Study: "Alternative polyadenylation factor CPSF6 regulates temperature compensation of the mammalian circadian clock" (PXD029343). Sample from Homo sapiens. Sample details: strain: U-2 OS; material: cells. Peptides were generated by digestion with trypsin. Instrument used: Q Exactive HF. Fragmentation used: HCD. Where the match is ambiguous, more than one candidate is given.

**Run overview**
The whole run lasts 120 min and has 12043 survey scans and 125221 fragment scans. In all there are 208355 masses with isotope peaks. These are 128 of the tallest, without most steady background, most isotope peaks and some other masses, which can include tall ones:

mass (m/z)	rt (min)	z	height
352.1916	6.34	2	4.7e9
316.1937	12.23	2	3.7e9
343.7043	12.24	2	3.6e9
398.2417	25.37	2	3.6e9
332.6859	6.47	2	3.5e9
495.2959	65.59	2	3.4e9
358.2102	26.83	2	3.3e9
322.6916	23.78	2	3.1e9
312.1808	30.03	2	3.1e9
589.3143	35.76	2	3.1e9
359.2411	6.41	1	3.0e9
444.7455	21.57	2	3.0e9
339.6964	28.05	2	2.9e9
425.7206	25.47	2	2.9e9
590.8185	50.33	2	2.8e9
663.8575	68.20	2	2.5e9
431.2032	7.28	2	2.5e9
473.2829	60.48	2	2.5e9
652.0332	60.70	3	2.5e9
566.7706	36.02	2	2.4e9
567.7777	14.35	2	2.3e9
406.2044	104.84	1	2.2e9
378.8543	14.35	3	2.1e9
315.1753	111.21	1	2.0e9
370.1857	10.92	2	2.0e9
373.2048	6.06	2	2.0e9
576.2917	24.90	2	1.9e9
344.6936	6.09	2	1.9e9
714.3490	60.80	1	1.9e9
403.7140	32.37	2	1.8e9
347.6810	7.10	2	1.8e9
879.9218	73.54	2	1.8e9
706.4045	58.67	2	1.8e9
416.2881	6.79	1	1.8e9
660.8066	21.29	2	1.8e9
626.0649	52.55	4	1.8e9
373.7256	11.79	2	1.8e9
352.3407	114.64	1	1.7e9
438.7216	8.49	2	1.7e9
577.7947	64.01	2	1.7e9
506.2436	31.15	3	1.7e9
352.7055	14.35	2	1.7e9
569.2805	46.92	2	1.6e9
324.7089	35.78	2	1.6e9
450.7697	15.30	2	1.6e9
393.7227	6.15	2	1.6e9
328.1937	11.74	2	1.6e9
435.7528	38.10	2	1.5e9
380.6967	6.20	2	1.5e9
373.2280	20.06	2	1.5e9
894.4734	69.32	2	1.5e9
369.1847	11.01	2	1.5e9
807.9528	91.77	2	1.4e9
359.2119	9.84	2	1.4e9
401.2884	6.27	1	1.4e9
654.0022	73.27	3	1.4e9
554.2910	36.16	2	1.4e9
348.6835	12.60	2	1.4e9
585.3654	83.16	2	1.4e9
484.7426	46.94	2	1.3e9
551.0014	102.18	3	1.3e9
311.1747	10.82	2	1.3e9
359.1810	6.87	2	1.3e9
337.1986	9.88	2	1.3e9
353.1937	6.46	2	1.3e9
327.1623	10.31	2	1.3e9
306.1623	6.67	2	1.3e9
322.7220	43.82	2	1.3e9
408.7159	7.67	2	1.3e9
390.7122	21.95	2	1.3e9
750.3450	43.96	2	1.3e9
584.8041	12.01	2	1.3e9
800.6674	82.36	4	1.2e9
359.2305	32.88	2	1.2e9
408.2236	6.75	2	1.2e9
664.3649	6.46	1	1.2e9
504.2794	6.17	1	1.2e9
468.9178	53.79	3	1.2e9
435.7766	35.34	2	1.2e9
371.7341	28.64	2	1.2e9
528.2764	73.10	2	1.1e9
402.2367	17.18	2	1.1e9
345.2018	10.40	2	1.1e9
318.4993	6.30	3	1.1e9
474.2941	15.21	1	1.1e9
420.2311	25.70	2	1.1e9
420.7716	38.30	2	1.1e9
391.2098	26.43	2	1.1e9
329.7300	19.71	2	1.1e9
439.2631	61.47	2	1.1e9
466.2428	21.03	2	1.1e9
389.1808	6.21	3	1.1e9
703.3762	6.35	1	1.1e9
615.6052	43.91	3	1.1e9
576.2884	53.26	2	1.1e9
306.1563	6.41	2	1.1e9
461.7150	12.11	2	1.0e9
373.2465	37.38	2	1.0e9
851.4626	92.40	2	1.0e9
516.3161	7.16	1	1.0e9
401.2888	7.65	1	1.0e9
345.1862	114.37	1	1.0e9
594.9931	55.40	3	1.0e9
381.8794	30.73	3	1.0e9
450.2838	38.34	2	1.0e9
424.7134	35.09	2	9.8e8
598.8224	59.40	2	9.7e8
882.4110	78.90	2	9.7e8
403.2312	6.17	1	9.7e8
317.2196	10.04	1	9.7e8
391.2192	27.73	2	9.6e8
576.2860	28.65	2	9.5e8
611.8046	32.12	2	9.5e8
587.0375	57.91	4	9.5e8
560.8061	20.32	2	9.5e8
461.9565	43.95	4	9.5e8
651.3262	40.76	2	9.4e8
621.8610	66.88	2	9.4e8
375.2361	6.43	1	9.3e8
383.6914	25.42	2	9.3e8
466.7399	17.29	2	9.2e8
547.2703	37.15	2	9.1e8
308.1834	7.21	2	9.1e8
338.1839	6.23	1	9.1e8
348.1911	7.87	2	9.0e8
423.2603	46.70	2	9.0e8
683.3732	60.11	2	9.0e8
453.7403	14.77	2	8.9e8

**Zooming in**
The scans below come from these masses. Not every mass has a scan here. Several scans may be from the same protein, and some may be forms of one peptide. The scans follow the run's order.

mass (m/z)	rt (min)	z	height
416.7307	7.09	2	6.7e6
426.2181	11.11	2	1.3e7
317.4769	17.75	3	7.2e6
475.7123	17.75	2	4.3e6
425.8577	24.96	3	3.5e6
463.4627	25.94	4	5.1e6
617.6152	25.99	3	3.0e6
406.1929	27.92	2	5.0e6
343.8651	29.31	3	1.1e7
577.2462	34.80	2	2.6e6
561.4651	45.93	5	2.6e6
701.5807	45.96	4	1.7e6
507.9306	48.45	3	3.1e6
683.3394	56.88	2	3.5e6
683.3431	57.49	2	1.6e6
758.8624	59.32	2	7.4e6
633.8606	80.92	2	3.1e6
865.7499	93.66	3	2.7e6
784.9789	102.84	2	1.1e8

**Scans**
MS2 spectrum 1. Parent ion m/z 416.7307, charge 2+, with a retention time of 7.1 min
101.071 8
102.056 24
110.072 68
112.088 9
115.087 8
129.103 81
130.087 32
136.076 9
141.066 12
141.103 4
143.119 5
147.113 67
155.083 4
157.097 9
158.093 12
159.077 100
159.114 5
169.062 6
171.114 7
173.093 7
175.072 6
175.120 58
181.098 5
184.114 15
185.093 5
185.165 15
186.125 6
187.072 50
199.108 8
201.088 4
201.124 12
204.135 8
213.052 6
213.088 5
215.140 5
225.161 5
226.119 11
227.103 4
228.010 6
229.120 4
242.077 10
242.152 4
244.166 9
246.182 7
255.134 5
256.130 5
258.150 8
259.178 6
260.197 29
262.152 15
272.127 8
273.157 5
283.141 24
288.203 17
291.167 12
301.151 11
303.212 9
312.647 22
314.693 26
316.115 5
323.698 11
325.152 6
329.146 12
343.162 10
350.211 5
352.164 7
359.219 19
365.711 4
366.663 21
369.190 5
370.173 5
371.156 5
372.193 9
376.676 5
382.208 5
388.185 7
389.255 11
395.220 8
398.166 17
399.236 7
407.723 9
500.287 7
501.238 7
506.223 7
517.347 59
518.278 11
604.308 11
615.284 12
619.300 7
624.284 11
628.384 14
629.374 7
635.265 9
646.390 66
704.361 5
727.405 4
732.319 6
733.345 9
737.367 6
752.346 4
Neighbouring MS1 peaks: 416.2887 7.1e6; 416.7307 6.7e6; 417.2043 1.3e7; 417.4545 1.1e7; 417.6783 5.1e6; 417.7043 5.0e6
Proposed peptide: EGEKNKK (leaning)
Fragment assignments: a1 at 102.06; y1-H2O at 129.10; y1-NH3 at 130.09; y1 at 147.11; a2 at 159.08; b2-H2O at 169.06; b2 at 187.07; y4++ at 259.18; y5-H2O++ at 314.69; b3 at 316.12; y5++ at 323.70; y3 at 389.26; precursor-H2O++ at 407.72; int(EKNK) at 500.29; y4 at 517.35; y5-H2O at 628.38; y5 at 646.39

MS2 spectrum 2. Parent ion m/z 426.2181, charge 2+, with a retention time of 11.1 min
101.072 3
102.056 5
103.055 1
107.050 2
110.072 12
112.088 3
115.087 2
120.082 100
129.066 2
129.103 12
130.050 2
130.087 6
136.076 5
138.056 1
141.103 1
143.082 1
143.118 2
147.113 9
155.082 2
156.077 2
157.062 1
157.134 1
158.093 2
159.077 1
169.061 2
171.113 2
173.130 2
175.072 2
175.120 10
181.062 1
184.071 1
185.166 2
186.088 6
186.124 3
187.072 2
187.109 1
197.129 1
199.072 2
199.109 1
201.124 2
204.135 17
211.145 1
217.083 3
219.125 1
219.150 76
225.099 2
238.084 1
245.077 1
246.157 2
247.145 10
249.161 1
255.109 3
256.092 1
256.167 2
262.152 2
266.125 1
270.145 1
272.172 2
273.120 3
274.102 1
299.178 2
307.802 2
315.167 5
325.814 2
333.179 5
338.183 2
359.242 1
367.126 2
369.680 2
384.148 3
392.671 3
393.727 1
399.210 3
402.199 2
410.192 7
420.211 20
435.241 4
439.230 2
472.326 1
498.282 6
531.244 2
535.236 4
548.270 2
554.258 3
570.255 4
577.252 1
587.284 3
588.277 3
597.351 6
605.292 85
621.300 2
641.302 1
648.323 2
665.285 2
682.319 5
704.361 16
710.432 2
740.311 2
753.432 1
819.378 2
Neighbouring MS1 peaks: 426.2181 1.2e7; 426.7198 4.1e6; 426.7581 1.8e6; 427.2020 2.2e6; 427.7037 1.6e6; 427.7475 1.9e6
Proposed peptide: FVGQSEGK (confident)
Fragment assignments: immonium Q at 101.07; immonium E at 102.06; immonium F at 120.08; y1-H2O at 129.10; y1-NH3 at 130.09; y1 at 147.11; int(GQ-CO) at 158.09; int(EG-CO) at 159.08; int(EG-H2O) at 169.06; int(GQ) at 186.09; y2-H2O at 186.12; int(EG) at 187.07; y2-NH3 at 187.11; int(SE-H2O) at 199.07; y2 at 204.14; int(SE) at 217.08; a2 at 219.15; b2 at 247.15; int(GQS-H2O) at 255.11; int(SEG-H2O) at 256.09; y5-NH3++ at 266.13; int(GQS) at 273.12; int(SEG) at 274.10; y3-H2O at 315.17; y3 at 333.18; y4-H2O at 402.20; y4 at 420.21; y5-NH3 at 531.24; y5 at 548.27; y6-H2O at 587.28; y6 at 605.29; y7 at 704.36
Another precursor seems to contribute: AAIVVHSR (2+), giving b2 at 143.08; y1 at 175.12; b3 at 256.17; y2 at 262.15; y3 at 399.21; y4 at 498.28; y5 at 597.35; y6 at 710.43

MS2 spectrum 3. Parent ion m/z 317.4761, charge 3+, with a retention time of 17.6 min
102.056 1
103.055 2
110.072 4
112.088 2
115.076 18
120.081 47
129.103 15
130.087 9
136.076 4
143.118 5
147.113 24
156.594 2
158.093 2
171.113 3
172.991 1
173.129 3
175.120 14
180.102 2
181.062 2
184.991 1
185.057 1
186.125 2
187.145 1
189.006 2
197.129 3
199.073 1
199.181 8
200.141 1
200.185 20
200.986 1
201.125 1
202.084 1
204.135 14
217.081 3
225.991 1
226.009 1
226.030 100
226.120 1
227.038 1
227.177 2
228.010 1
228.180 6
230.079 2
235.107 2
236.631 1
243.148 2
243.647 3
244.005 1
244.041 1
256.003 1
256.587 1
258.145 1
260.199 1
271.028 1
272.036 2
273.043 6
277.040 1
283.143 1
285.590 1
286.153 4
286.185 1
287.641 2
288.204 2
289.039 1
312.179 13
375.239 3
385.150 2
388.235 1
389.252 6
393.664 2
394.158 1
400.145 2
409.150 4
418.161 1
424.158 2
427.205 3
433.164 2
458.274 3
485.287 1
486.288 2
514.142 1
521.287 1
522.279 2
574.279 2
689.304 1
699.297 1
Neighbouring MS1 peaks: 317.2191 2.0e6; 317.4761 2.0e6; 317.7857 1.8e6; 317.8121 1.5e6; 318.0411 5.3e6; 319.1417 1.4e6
Proposed peptide: FNDFDHR (confident)
Fragment assignments: immonium H at 110.07; immonium R-NH3 at 112.09; immonium F at 120.08; y2++ at 156.59; y1-NH3 at 158.09; y1 at 175.12; y4++ at 287.64; y2 at 312.18; y6-NH3++ at 393.66; y3 at 427.21; y4 at 574.28; y5 at 689.30

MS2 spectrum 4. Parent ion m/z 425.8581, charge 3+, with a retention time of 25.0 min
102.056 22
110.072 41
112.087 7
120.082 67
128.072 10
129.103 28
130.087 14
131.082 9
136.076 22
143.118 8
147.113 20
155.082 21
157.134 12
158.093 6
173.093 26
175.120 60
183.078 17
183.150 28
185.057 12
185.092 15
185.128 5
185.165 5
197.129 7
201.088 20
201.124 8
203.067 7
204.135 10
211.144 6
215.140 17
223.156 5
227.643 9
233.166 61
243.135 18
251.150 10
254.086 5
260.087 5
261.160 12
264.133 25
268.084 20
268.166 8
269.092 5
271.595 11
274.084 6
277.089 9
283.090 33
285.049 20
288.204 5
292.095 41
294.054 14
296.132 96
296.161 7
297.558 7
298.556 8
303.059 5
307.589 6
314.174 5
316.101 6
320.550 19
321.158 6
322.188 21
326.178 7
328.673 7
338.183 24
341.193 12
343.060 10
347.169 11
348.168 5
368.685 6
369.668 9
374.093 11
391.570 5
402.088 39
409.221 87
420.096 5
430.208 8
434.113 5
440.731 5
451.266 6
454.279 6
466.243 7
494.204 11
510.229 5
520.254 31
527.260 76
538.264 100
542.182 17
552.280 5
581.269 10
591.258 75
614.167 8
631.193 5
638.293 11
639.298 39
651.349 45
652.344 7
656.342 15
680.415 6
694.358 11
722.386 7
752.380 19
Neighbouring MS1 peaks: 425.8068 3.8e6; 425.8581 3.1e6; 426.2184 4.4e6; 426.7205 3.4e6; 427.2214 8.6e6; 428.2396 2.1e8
Proposed peptide: DDM(ox)ELSDLHGK (fairly confident)
Fragment assignments: immonium E at 102.06; immonium H at 110.07; y1-H2O at 129.10; y1-NH3 at 130.09; y1 at 147.11; a2 at 203.07; y2 at 204.14; y4++ at 227.64; y6++ at 328.67; y3 at 341.19; y8-H2O++ at 440.73; y4 at 454.28; y5-NH3 at 552.28; y6 at 656.34
Another precursor seems to contribute: EALEAYR (2+), giving y1 at 175.12; b2 at 201.09; b3 at 314.17; y2 at 338.18; y3 at 409.22; y4 at 538.26; y5 at 651.35; y6 at 722.39

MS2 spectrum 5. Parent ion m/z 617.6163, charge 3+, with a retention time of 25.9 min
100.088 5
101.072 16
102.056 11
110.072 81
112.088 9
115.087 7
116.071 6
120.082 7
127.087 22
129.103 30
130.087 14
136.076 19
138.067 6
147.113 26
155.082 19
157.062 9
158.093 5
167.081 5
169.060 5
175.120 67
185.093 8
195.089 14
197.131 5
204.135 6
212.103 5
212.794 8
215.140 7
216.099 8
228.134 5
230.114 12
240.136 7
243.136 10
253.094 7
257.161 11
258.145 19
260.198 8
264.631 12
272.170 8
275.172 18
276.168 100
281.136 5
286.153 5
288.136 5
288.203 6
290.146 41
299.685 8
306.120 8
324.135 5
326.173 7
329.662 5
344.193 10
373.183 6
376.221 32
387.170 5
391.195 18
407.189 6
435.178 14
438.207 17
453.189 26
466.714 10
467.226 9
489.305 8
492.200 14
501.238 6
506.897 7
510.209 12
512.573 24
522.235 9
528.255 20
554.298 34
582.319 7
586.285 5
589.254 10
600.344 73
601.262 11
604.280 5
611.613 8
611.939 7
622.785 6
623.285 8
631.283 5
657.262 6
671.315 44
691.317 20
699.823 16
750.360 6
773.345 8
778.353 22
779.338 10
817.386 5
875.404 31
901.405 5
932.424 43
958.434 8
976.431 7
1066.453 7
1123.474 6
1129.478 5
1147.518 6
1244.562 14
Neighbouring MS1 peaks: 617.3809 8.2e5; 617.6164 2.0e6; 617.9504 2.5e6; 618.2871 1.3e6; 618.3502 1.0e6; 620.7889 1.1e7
Proposed peptide: EWHGPPSQGPSYHDTR (confident)
Fragment assignments: immonium Q at 101.07; a1 at 102.06; immonium H at 110.07; immonium R-NH3 at 112.09; int(GP-CO) at 127.09; immonium Y at 136.08; int(GP) at 155.08; y1-NH3 at 158.09; int(PS-H2O) at 167.08; y1 at 175.12; int(PS) at 185.09; int(HG) at 195.09; int(SQ) at 216.10; int(HD) at 253.09; y4++ at 264.63; y2 at 276.17; a2 at 288.14; y3-H2O at 373.18; b7-H2O++ at 387.17; y3 at 391.20; b3-H2O at 435.18; y7++ at 438.21; b3 at 453.19; y8++ at 466.71; int(PPSQG) at 467.23; b4-H2O at 492.20; b4 at 510.21; y14+++ at 512.57; y9-NH3++ at 522.24; y4 at 528.26; b5-H2O at 589.25; precursor-H2O+++ at 611.61; precursor-NH3+++ at 611.94; y11++ at 622.79; y11++ isotope at 623.29; y12++ at 671.32; y5 at 691.32; y13++ at 699.82; b7-H2O at 773.35; y6 at 778.35; b14-H2O++ at 779.34; y7 at 875.40; b8-H2O at 901.41; y8 at 932.42; b9 at 976.43; y10 at 1147.52; y11 at 1244.56

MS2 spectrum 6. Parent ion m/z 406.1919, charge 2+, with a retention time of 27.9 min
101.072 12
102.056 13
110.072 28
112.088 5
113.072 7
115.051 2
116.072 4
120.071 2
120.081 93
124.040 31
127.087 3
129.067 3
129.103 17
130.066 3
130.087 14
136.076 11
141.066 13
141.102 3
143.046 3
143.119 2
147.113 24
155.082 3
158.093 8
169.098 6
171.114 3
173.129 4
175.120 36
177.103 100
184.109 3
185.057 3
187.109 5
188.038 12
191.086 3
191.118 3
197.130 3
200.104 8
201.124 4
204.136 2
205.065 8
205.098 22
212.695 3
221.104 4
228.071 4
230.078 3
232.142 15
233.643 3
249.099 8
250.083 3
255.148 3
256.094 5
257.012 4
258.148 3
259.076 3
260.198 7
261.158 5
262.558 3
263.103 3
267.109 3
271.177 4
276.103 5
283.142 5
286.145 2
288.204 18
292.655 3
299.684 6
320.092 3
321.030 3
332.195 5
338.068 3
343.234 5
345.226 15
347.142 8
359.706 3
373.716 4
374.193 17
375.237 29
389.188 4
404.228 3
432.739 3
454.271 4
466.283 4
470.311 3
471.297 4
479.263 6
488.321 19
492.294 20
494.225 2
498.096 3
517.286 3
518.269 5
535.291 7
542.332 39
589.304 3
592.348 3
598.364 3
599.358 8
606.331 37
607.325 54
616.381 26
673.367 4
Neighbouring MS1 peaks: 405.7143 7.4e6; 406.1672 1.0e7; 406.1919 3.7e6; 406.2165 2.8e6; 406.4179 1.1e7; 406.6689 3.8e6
Proposed peptide: GM(ox)DFIGR (confident)
Fragment assignments: immonium R-NH3 at 112.09; immonium F at 120.08; b2-CH4SO at 141.07; y1-NH3 at 158.09; y1 at 175.12; b2 at 205.07; y2 at 232.14; b3-CH4SO at 256.09; b3 at 320.09; y3 at 345.23; precursor-CH4SO++ at 374.19; y4 at 492.29; y5 at 607.33
Another precursor seems to contribute: M(ox)ALFAGGK (2+), giving y1 at 147.11; y2 at 204.14; y3 at 261.16; y4 at 332.20; y5 at 479.26; y6 at 592.35

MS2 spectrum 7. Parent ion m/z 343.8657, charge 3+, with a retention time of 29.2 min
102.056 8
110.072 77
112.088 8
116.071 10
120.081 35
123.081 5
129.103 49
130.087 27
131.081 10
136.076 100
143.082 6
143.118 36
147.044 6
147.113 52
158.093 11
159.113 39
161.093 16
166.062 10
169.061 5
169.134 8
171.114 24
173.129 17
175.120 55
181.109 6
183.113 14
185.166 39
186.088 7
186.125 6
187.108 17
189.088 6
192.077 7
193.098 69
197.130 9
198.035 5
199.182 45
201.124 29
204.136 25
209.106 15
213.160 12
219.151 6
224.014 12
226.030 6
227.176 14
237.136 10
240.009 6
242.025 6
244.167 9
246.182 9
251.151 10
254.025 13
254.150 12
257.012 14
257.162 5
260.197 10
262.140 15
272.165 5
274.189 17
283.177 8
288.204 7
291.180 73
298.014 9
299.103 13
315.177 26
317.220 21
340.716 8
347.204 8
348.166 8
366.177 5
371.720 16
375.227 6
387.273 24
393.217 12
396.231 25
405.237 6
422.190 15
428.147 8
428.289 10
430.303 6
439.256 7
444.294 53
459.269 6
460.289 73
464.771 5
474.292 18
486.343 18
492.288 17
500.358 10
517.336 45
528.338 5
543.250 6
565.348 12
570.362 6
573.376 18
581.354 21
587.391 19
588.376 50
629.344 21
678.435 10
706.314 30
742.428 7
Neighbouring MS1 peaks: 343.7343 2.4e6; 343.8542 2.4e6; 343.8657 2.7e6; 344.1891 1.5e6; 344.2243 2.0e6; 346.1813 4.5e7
Proposed peptide: TSVLHVM(ox)VK (confident)
Fragment assignments: immonium H at 110.07; y1-H2O at 129.10; y1-NH3 at 130.09; y1 at 147.11; a2 at 161.09; b2 at 189.09; y2 at 246.18; y5-CH4SO++ at 283.18; y5++ at 315.18; y6++ at 371.72; y3 at 393.22; y4-CH4SO at 428.29; y8++ at 464.77; y4 at 492.29; y5-CH4SO at 565.35; y5 at 629.34; y6-CH4SO at 678.44; y6 at 742.43
Another precursor seems to contribute: VASLLGK (2+), giving b2 at 171.11; y2 at 204.14; y3 at 317.22; y4 at 430.30; y5 at 517.34; y6 at 588.38

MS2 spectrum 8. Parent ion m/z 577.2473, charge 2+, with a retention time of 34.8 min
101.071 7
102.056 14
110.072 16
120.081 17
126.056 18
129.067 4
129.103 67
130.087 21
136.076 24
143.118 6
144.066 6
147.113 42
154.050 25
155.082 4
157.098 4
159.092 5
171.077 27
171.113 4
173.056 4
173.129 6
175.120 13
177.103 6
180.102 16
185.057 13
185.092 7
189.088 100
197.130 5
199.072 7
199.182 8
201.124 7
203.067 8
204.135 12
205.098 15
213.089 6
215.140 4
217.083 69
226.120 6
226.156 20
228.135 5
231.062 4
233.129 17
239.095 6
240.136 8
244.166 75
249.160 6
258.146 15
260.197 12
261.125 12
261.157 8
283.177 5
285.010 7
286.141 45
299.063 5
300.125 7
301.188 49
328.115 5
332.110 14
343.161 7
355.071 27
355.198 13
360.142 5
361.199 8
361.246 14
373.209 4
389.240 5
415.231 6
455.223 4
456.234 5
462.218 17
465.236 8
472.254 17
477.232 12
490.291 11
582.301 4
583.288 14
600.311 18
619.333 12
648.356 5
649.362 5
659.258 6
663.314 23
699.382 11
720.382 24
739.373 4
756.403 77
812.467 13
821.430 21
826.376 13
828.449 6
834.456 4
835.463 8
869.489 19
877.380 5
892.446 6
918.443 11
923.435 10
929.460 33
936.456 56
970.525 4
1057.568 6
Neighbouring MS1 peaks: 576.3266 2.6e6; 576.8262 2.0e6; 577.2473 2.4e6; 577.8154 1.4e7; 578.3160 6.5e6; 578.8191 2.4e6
Proposed peptide: DDPYWSENK (fairly confident)
Fragment assignments: immonium E at 102.06; y1-H2O at 129.10; y1-NH3 at 130.09; immonium Y at 136.08; y1 at 147.11; immonium W at 159.09; a2 at 203.07; b2 at 231.06; y2 at 261.16; b3 at 328.12; y7++ at 462.22; y4 at 477.23; y5 at 663.31; y6 at 826.38; y7 at 923.44

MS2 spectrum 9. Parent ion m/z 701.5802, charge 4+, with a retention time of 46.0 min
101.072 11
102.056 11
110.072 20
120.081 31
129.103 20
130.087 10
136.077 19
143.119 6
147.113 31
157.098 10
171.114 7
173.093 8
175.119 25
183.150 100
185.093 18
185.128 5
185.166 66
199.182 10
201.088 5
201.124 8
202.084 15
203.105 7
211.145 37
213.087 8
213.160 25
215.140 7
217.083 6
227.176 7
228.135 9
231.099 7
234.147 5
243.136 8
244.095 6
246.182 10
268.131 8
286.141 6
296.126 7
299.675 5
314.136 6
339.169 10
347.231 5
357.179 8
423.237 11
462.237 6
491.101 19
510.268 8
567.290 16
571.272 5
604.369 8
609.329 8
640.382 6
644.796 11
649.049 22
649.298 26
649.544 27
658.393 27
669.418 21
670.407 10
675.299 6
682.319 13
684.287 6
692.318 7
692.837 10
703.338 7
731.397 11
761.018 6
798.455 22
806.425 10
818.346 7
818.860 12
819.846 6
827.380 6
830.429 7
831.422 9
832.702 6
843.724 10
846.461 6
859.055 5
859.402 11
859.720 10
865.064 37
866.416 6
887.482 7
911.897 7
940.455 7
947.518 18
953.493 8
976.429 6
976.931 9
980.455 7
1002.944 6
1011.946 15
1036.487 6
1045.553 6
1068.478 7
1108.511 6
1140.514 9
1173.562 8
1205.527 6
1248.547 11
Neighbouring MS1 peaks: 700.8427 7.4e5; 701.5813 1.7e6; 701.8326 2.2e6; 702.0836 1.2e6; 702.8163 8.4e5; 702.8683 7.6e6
Proposed peptide: PLPSEGSLAEADHTAHEEM(ox)EAHTTVK (fairly confident)
Fragment assignments: immonium E at 102.06; immonium H at 110.07; y1-H2O at 129.10; y1-NH3 at 130.09; y1 at 147.11; a2 at 183.15; b2 at 211.15; y2 at 246.18; int(PSE-H2O) at 296.13; int(PSE) at 314.14; y3 at 347.23; int(PSEGSL) at 571.27; b14++ at 703.34; y14++ at 818.86; y23+++ at 832.70; y24+++ at 865.06; y16++ at 911.90; y17++ at 976.43; y17++ isotope at 976.93; y18-H2O++ at 1002.94; y18++ at 1011.95; y19-CH4SO++ at 1036.49; y19++ at 1068.48; y21-CH4SO++ at 1108.51; y21++ at 1140.51; y23++ at 1248.55

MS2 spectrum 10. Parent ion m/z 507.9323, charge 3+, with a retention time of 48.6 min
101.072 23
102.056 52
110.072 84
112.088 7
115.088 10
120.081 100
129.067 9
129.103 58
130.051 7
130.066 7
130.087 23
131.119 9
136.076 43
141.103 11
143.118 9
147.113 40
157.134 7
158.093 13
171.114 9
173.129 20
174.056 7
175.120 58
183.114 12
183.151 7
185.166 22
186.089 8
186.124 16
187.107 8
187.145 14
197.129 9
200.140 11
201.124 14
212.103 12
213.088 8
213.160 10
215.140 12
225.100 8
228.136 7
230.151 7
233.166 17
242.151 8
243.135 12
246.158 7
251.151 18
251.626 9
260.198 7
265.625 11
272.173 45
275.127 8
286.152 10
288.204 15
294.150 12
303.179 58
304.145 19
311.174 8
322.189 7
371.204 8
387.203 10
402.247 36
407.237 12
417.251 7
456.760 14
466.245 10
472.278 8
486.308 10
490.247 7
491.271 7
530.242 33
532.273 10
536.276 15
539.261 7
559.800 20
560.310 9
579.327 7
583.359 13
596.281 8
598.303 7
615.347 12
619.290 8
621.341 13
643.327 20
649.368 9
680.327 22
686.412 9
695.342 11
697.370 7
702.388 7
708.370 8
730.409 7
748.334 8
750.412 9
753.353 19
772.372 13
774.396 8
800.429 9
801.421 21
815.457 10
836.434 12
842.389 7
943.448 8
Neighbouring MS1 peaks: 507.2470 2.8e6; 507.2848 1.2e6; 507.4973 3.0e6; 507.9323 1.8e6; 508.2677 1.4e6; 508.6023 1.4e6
Proposed peptide: RM(ox)PELETLEIM(ox)K (fairly confident)
Fragment assignments: immonium E at 102.06; immonium R-NH3 at 112.09; y1-H2O at 129.10; y1-NH3 at 130.09; y1 at 147.11; y2-CH4SO at 230.15; b4++ at 265.63; y2 at 294.15; b2 at 304.15; y3 at 407.24; b4-CH4SO at 466.25; y4-CH4SO at 472.28; b4 at 530.24; y4 at 536.28; b5-CH4SO at 579.33; b5 at 643.33; y5 at 649.37; y6-CH4SO at 686.41; b6-CH4SO at 708.37; y6 at 750.41; b6 at 772.37; y7-CH4SO at 815.46

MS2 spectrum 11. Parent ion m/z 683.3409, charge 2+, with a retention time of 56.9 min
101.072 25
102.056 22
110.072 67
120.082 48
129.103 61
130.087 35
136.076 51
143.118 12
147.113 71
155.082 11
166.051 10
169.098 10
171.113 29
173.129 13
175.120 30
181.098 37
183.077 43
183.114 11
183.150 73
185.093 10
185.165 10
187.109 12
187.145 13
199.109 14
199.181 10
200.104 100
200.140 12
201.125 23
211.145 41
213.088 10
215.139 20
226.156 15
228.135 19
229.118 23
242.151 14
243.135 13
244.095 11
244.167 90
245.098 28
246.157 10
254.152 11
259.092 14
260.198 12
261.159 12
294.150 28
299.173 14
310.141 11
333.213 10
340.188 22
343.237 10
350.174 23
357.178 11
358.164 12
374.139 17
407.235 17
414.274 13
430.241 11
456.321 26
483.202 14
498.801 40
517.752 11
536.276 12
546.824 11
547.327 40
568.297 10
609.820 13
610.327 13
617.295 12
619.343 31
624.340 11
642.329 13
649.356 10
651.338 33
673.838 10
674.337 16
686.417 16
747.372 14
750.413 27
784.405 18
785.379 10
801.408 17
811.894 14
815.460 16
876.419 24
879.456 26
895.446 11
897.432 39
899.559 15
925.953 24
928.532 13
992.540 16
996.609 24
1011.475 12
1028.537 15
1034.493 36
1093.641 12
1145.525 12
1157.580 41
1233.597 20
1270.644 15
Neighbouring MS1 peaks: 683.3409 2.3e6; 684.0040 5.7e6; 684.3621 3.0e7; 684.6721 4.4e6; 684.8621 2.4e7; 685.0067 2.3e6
Against scan 10, this peptide measures about 156.11 Da lighter. The peaks in common include that scan's y1, y2, y3, y4, y5 and y6. Shifted by that mass: that scan's b4 to 374.14 (b3 here).
Proposed peptide: M(ox)PELETLEIM(ox)K (fairly confident)
Fragment assignments: immonium E at 102.06; y1-H2O at 129.10; y1-NH3 at 130.09; y1 at 147.11; b2-CH4SO at 181.10; b2 at 245.10; y2 at 294.15; b3-CH4SO at 310.14; y3-CH4SO at 343.24; b3 at 374.14; y3 at 407.24; y4 at 536.28; y10++ at 609.82; y10++ isotope at 610.33; y5 at 649.36; precursor-CH4SO++ at 651.34; precursor-H2O++ at 674.34; y6-CH4SO at 686.42; y6 at 750.41; y7-CH4SO at 815.46; y7 at 879.46; b8-CH4SO at 895.45; y8 at 992.54

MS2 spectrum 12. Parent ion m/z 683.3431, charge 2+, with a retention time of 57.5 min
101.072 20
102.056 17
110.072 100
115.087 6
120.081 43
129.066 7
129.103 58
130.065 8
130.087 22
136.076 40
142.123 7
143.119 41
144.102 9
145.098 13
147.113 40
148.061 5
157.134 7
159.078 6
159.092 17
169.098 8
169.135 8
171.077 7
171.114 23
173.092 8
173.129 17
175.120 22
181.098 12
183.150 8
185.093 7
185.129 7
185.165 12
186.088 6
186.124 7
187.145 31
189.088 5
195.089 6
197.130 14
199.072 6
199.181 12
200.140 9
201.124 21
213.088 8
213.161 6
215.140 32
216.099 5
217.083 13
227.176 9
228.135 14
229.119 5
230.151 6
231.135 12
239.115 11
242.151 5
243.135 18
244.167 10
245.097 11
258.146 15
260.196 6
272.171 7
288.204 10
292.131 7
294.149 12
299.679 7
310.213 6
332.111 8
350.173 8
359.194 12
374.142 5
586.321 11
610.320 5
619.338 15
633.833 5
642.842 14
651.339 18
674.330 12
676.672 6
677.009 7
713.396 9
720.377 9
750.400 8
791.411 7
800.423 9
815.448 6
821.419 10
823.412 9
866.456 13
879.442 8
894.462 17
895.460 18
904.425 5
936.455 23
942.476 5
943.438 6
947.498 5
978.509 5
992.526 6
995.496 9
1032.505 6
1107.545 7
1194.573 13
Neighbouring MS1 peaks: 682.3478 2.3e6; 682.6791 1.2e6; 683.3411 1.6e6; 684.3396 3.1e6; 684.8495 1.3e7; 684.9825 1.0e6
Proposed peptide: M(ox)PELETLEIM(ox)K (tentative)
Fragment assignments: immonium E at 102.06; y1-H2O at 129.10; y1-NH3 at 130.09; y1 at 147.11; b2-CH4SO at 181.10; y2-CH4SO at 230.15; b2 at 245.10; y2 at 294.15; b3 at 374.14; precursor-CH4SO++ at 651.34; precursor-H2O++ at 674.33; y6 at 750.40; y7 at 879.44; y8 at 992.53

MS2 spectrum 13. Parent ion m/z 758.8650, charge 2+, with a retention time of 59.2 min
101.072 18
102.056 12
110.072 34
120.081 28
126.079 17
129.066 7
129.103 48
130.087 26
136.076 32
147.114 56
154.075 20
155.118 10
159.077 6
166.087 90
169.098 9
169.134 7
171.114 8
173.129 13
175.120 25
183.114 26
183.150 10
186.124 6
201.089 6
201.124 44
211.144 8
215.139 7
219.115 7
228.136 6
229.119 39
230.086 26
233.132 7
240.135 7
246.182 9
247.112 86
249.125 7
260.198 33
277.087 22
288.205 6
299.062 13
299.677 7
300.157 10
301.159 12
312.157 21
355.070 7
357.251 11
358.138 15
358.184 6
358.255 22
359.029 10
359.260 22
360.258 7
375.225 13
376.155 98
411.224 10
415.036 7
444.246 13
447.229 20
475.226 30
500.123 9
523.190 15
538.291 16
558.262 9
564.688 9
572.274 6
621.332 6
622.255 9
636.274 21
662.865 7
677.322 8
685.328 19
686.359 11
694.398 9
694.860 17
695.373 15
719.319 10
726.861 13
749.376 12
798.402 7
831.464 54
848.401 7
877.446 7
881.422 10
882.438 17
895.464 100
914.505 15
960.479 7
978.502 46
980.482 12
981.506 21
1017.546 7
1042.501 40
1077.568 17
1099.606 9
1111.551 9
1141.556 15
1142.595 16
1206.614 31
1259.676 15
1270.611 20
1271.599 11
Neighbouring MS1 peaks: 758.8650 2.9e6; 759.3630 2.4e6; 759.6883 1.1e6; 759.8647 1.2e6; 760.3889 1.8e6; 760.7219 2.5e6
Proposed peptide: VM(ox)EVMPLM(diox)YDLK (leaning); or VM(ox)EVM(diox)PLMYDLK (doubtful)
Fragment assignments (best match): immonium E at 102.06; y1-H2O at 129.10; y1-NH3 at 130.09; immonium Y at 136.08; y1 at 147.11; b2-CH4SO at 183.11; a2 at 219.12; b2 at 247.11; y2 at 260.20; b3-CH4SO at 312.16; y3 at 375.23; b3 at 376.16; b4-CH4SO at 411.22; y7-H2O++ at 447.23; b4 at 475.23; y4 at 538.29; precursor-CH4SO++ at 726.86; y8 at 1042.50; y10 at 1270.61

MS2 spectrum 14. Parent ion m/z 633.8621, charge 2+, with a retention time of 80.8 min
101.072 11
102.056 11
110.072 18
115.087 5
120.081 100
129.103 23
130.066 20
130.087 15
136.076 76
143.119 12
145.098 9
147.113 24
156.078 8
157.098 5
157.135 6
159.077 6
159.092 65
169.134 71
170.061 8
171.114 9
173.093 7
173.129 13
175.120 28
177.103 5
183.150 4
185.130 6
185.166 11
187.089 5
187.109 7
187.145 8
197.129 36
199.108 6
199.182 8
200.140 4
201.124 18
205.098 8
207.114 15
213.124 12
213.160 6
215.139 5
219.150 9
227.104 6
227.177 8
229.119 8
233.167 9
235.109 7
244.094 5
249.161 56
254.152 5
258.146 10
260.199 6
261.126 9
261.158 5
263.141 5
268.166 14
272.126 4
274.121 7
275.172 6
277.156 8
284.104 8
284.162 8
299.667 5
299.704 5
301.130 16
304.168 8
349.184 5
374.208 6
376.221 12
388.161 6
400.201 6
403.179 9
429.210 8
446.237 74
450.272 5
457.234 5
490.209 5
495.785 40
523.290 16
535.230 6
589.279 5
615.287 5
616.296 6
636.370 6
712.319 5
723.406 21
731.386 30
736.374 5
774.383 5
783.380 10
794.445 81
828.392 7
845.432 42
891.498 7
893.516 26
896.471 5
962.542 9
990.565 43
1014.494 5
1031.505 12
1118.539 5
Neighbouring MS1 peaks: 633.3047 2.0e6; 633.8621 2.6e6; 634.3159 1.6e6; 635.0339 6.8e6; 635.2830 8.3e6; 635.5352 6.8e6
Proposed peptide: LYPVASLFTQK (confident)
Fragment assignments: immonium Q at 101.07; immonium F at 120.08; y1-H2O at 129.10; y1-NH3 at 130.09; immonium Y at 136.08; y1 at 147.11; a2 at 249.16; y2-NH3 at 258.15; int(PVA) at 268.17; y2 at 275.17; b2 at 277.16; b3 at 374.21; y3 at 376.22; y9++ at 495.79; y4 at 523.29; y5 at 636.37; y6 at 723.41; y7 at 794.45; b8 at 891.50; y8 at 893.52; y9 at 990.57
Another precursor seems to contribute: FSWNVWPSSR (2+), giving y1 at 175.12; b2 at 235.11; y3 at 349.18; y4 at 446.24; b4 at 535.23; y6 at 731.39; y7 at 845.43; y8 at 1031.51; y9 at 1118.54

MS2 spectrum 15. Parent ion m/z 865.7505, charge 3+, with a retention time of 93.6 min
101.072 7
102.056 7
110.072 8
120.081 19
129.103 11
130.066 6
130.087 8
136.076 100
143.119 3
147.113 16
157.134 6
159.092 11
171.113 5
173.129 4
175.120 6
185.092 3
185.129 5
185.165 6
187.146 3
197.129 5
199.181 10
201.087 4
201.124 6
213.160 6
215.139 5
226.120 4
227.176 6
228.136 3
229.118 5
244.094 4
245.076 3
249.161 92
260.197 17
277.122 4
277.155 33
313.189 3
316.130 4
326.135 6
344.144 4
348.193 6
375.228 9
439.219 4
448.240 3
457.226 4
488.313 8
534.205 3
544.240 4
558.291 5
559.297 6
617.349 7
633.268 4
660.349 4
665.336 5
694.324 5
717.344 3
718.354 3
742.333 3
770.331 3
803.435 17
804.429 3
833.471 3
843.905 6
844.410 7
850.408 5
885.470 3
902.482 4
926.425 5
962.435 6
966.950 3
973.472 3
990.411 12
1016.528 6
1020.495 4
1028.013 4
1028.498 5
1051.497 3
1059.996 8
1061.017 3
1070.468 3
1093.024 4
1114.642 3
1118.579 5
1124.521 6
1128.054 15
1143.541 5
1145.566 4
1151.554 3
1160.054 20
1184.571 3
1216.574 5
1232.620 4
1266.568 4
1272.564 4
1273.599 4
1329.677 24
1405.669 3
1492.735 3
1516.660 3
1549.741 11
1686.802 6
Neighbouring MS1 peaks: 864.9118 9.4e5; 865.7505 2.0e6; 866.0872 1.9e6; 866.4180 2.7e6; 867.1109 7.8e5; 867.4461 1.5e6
Proposed peptide: YLAEWM(ox)VHGYPSENVWELDLK (confident)
Fragment assignments: immonium E at 102.06; immonium H at 110.07; y1-H2O at 129.10; y1-NH3 at 130.09; immonium Y at 136.08; y1 at 147.11; int(LA-CO) at 157.13; immonium W at 159.09; int(PS) at 185.09; int(LA) at 185.13; int(AE) at 201.09; int(LD-CO) at 201.12; int(LD) at 229.12; int(EN) at 244.09; a2 at 249.16; y2 at 260.20; b2 at 277.16; int(EW) at 316.13; b3 at 348.19; y3 at 375.23; y4 at 488.31; int(AEWM(ox)) at 534.21; int(WELD) at 544.24; y5 at 617.35; y11++ at 665.34; y6 at 803.44; y14++ at 843.91; precursor-CH4SO+++ at 844.41; y7-NH3 at 885.47; y7 at 902.48; y16++ at 966.95; y8 at 1016.53; y17-NH3++ at 1051.50; y17++ at 1060.00; y18++ at 1124.52; y9 at 1145.57; y19++ at 1160.05; y20++ at 1216.57; y10 at 1232.62; b10 at 1266.57; y11 at 1329.68; y12 at 1492.74; y13 at 1549.74; y14 at 1686.80

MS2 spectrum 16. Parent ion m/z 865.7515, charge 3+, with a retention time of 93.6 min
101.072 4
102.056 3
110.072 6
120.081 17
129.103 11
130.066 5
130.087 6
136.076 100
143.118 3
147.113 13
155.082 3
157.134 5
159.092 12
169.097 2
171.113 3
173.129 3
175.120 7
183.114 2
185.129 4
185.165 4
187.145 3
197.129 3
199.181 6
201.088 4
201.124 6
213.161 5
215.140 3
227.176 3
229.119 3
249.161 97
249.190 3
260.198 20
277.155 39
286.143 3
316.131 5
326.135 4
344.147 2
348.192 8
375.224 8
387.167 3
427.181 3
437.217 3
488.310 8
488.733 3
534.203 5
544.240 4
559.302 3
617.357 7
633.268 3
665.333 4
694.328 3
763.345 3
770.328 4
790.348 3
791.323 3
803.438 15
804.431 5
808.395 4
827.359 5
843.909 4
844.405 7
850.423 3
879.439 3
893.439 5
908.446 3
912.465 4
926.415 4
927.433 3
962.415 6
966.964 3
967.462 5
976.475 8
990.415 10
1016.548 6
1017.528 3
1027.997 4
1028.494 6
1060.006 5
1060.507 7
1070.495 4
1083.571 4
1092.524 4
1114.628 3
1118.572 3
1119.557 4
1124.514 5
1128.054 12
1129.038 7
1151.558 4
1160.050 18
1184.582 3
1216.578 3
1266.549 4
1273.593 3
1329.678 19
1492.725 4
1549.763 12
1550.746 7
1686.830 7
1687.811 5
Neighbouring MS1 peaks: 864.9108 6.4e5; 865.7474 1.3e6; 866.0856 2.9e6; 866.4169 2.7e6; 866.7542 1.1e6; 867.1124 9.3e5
Same precursor as scan 15 and at about the same time. Recurring here: that scan's y13, y14, y14++, y16++, y17++, y18++, y19++ and y20++.
Proposed peptide: YLAEWM(ox)VHGYPSENVWELDLK (confident)
Fragment assignments: immonium E at 102.06; immonium H at 110.07; y1-H2O at 129.10; y1-NH3 at 130.09; immonium Y at 136.08; y1 at 147.11; int(LA-CO) at 157.13; immonium W at 159.09; int(LA) at 185.13; int(AE) at 201.09; int(LD-CO) at 201.12; int(LD) at 229.12; a2 at 249.16; y2 at 260.20; b2 at 277.16; int(EW) at 316.13; b3 at 348.19; y3 at 375.22; int(AEW) at 387.17; y4 at 488.31; int(AEWM(ox)) at 534.20; int(WELD) at 544.24; y5 at 617.36; y11++ at 665.33; b13++ at 790.35; y6 at 803.44; y14++ at 843.91; y14++ isotope at 844.41; y15++ at 893.44; y16++ at 966.96; y16++ isotope at 967.46; y8 at 1016.55; y17++ at 1060.01; y17++ isotope at 1060.51; y18-CH4SO++ at 1092.52; y18++ at 1124.51; y19++ at 1160.05; y20-CH4SO++ at 1184.58; y20++ at 1216.58; b10 at 1266.55; y11 at 1329.68; y12 at 1492.73; y13 at 1549.76; y14 at 1686.83

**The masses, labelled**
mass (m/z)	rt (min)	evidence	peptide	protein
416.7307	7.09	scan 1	EGEKNKK (uncertain)	INPP1, if the peptide is right
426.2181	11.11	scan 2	FVGQSEGK	SLTM
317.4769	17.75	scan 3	FNDFDHR	SLTM
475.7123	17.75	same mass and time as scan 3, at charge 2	FNDFDHR	SLTM
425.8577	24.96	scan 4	DDM(ox)ELSDLHGK	PDPR
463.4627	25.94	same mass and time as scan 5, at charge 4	EWHGPPSQGPSYHDTR	SLTM
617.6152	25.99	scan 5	EWHGPPSQGPSYHDTR	SLTM
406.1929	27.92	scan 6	GM(ox)DFIGR	PDPR
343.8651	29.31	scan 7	TSVLHVM(ox)VK	PDPR
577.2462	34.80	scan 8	DDPYWSENK	SLTM
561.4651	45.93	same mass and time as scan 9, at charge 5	PLPSEGSLAEADHTAHEEM(ox)EAHTTVK	SLTM
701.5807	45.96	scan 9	PLPSEGSLAEADHTAHEEM(ox)EAHTTVK	SLTM
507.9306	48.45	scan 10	RM(ox)PELETLEIM(ox)K	PDPR
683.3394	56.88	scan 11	M(ox)PELETLEIM(ox)K	PDPR
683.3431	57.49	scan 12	M(ox)PELETLEIM(ox)K (only a guess)	PDPR, if the peptide is right
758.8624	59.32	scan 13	VM(ox)EVMPLM(diox)YDLK (site uncertain)	PDPR
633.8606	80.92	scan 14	LYPVASLFTQK	PDPR
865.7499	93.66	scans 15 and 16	YLAEWM(ox)VHGYPSENVWELDLK	PDPR
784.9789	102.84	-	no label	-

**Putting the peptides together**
- Scans 2, 3, 5, 8 and 9: 5 peptides of SAFB-like transcription modulator (SLTM, Q9NWH9). These scans cover residues 211-236, 737-745, 768-774, 796-803 and 967-982 of its 1034 residues.
- Scans 4, 6, 7, 10, 11, 13, 14, 15 and 16: 8 peptides of Pyruvate dehydrogenase phosphatase regulatory subunit, mitochondrial (PDPR, Q8NCN5). These scans cover residues 210-218, 342-353, 398-418, 434-445, 746-752, 855-865 and 869-879 of its 879 residues. Scan 12 may belong here too.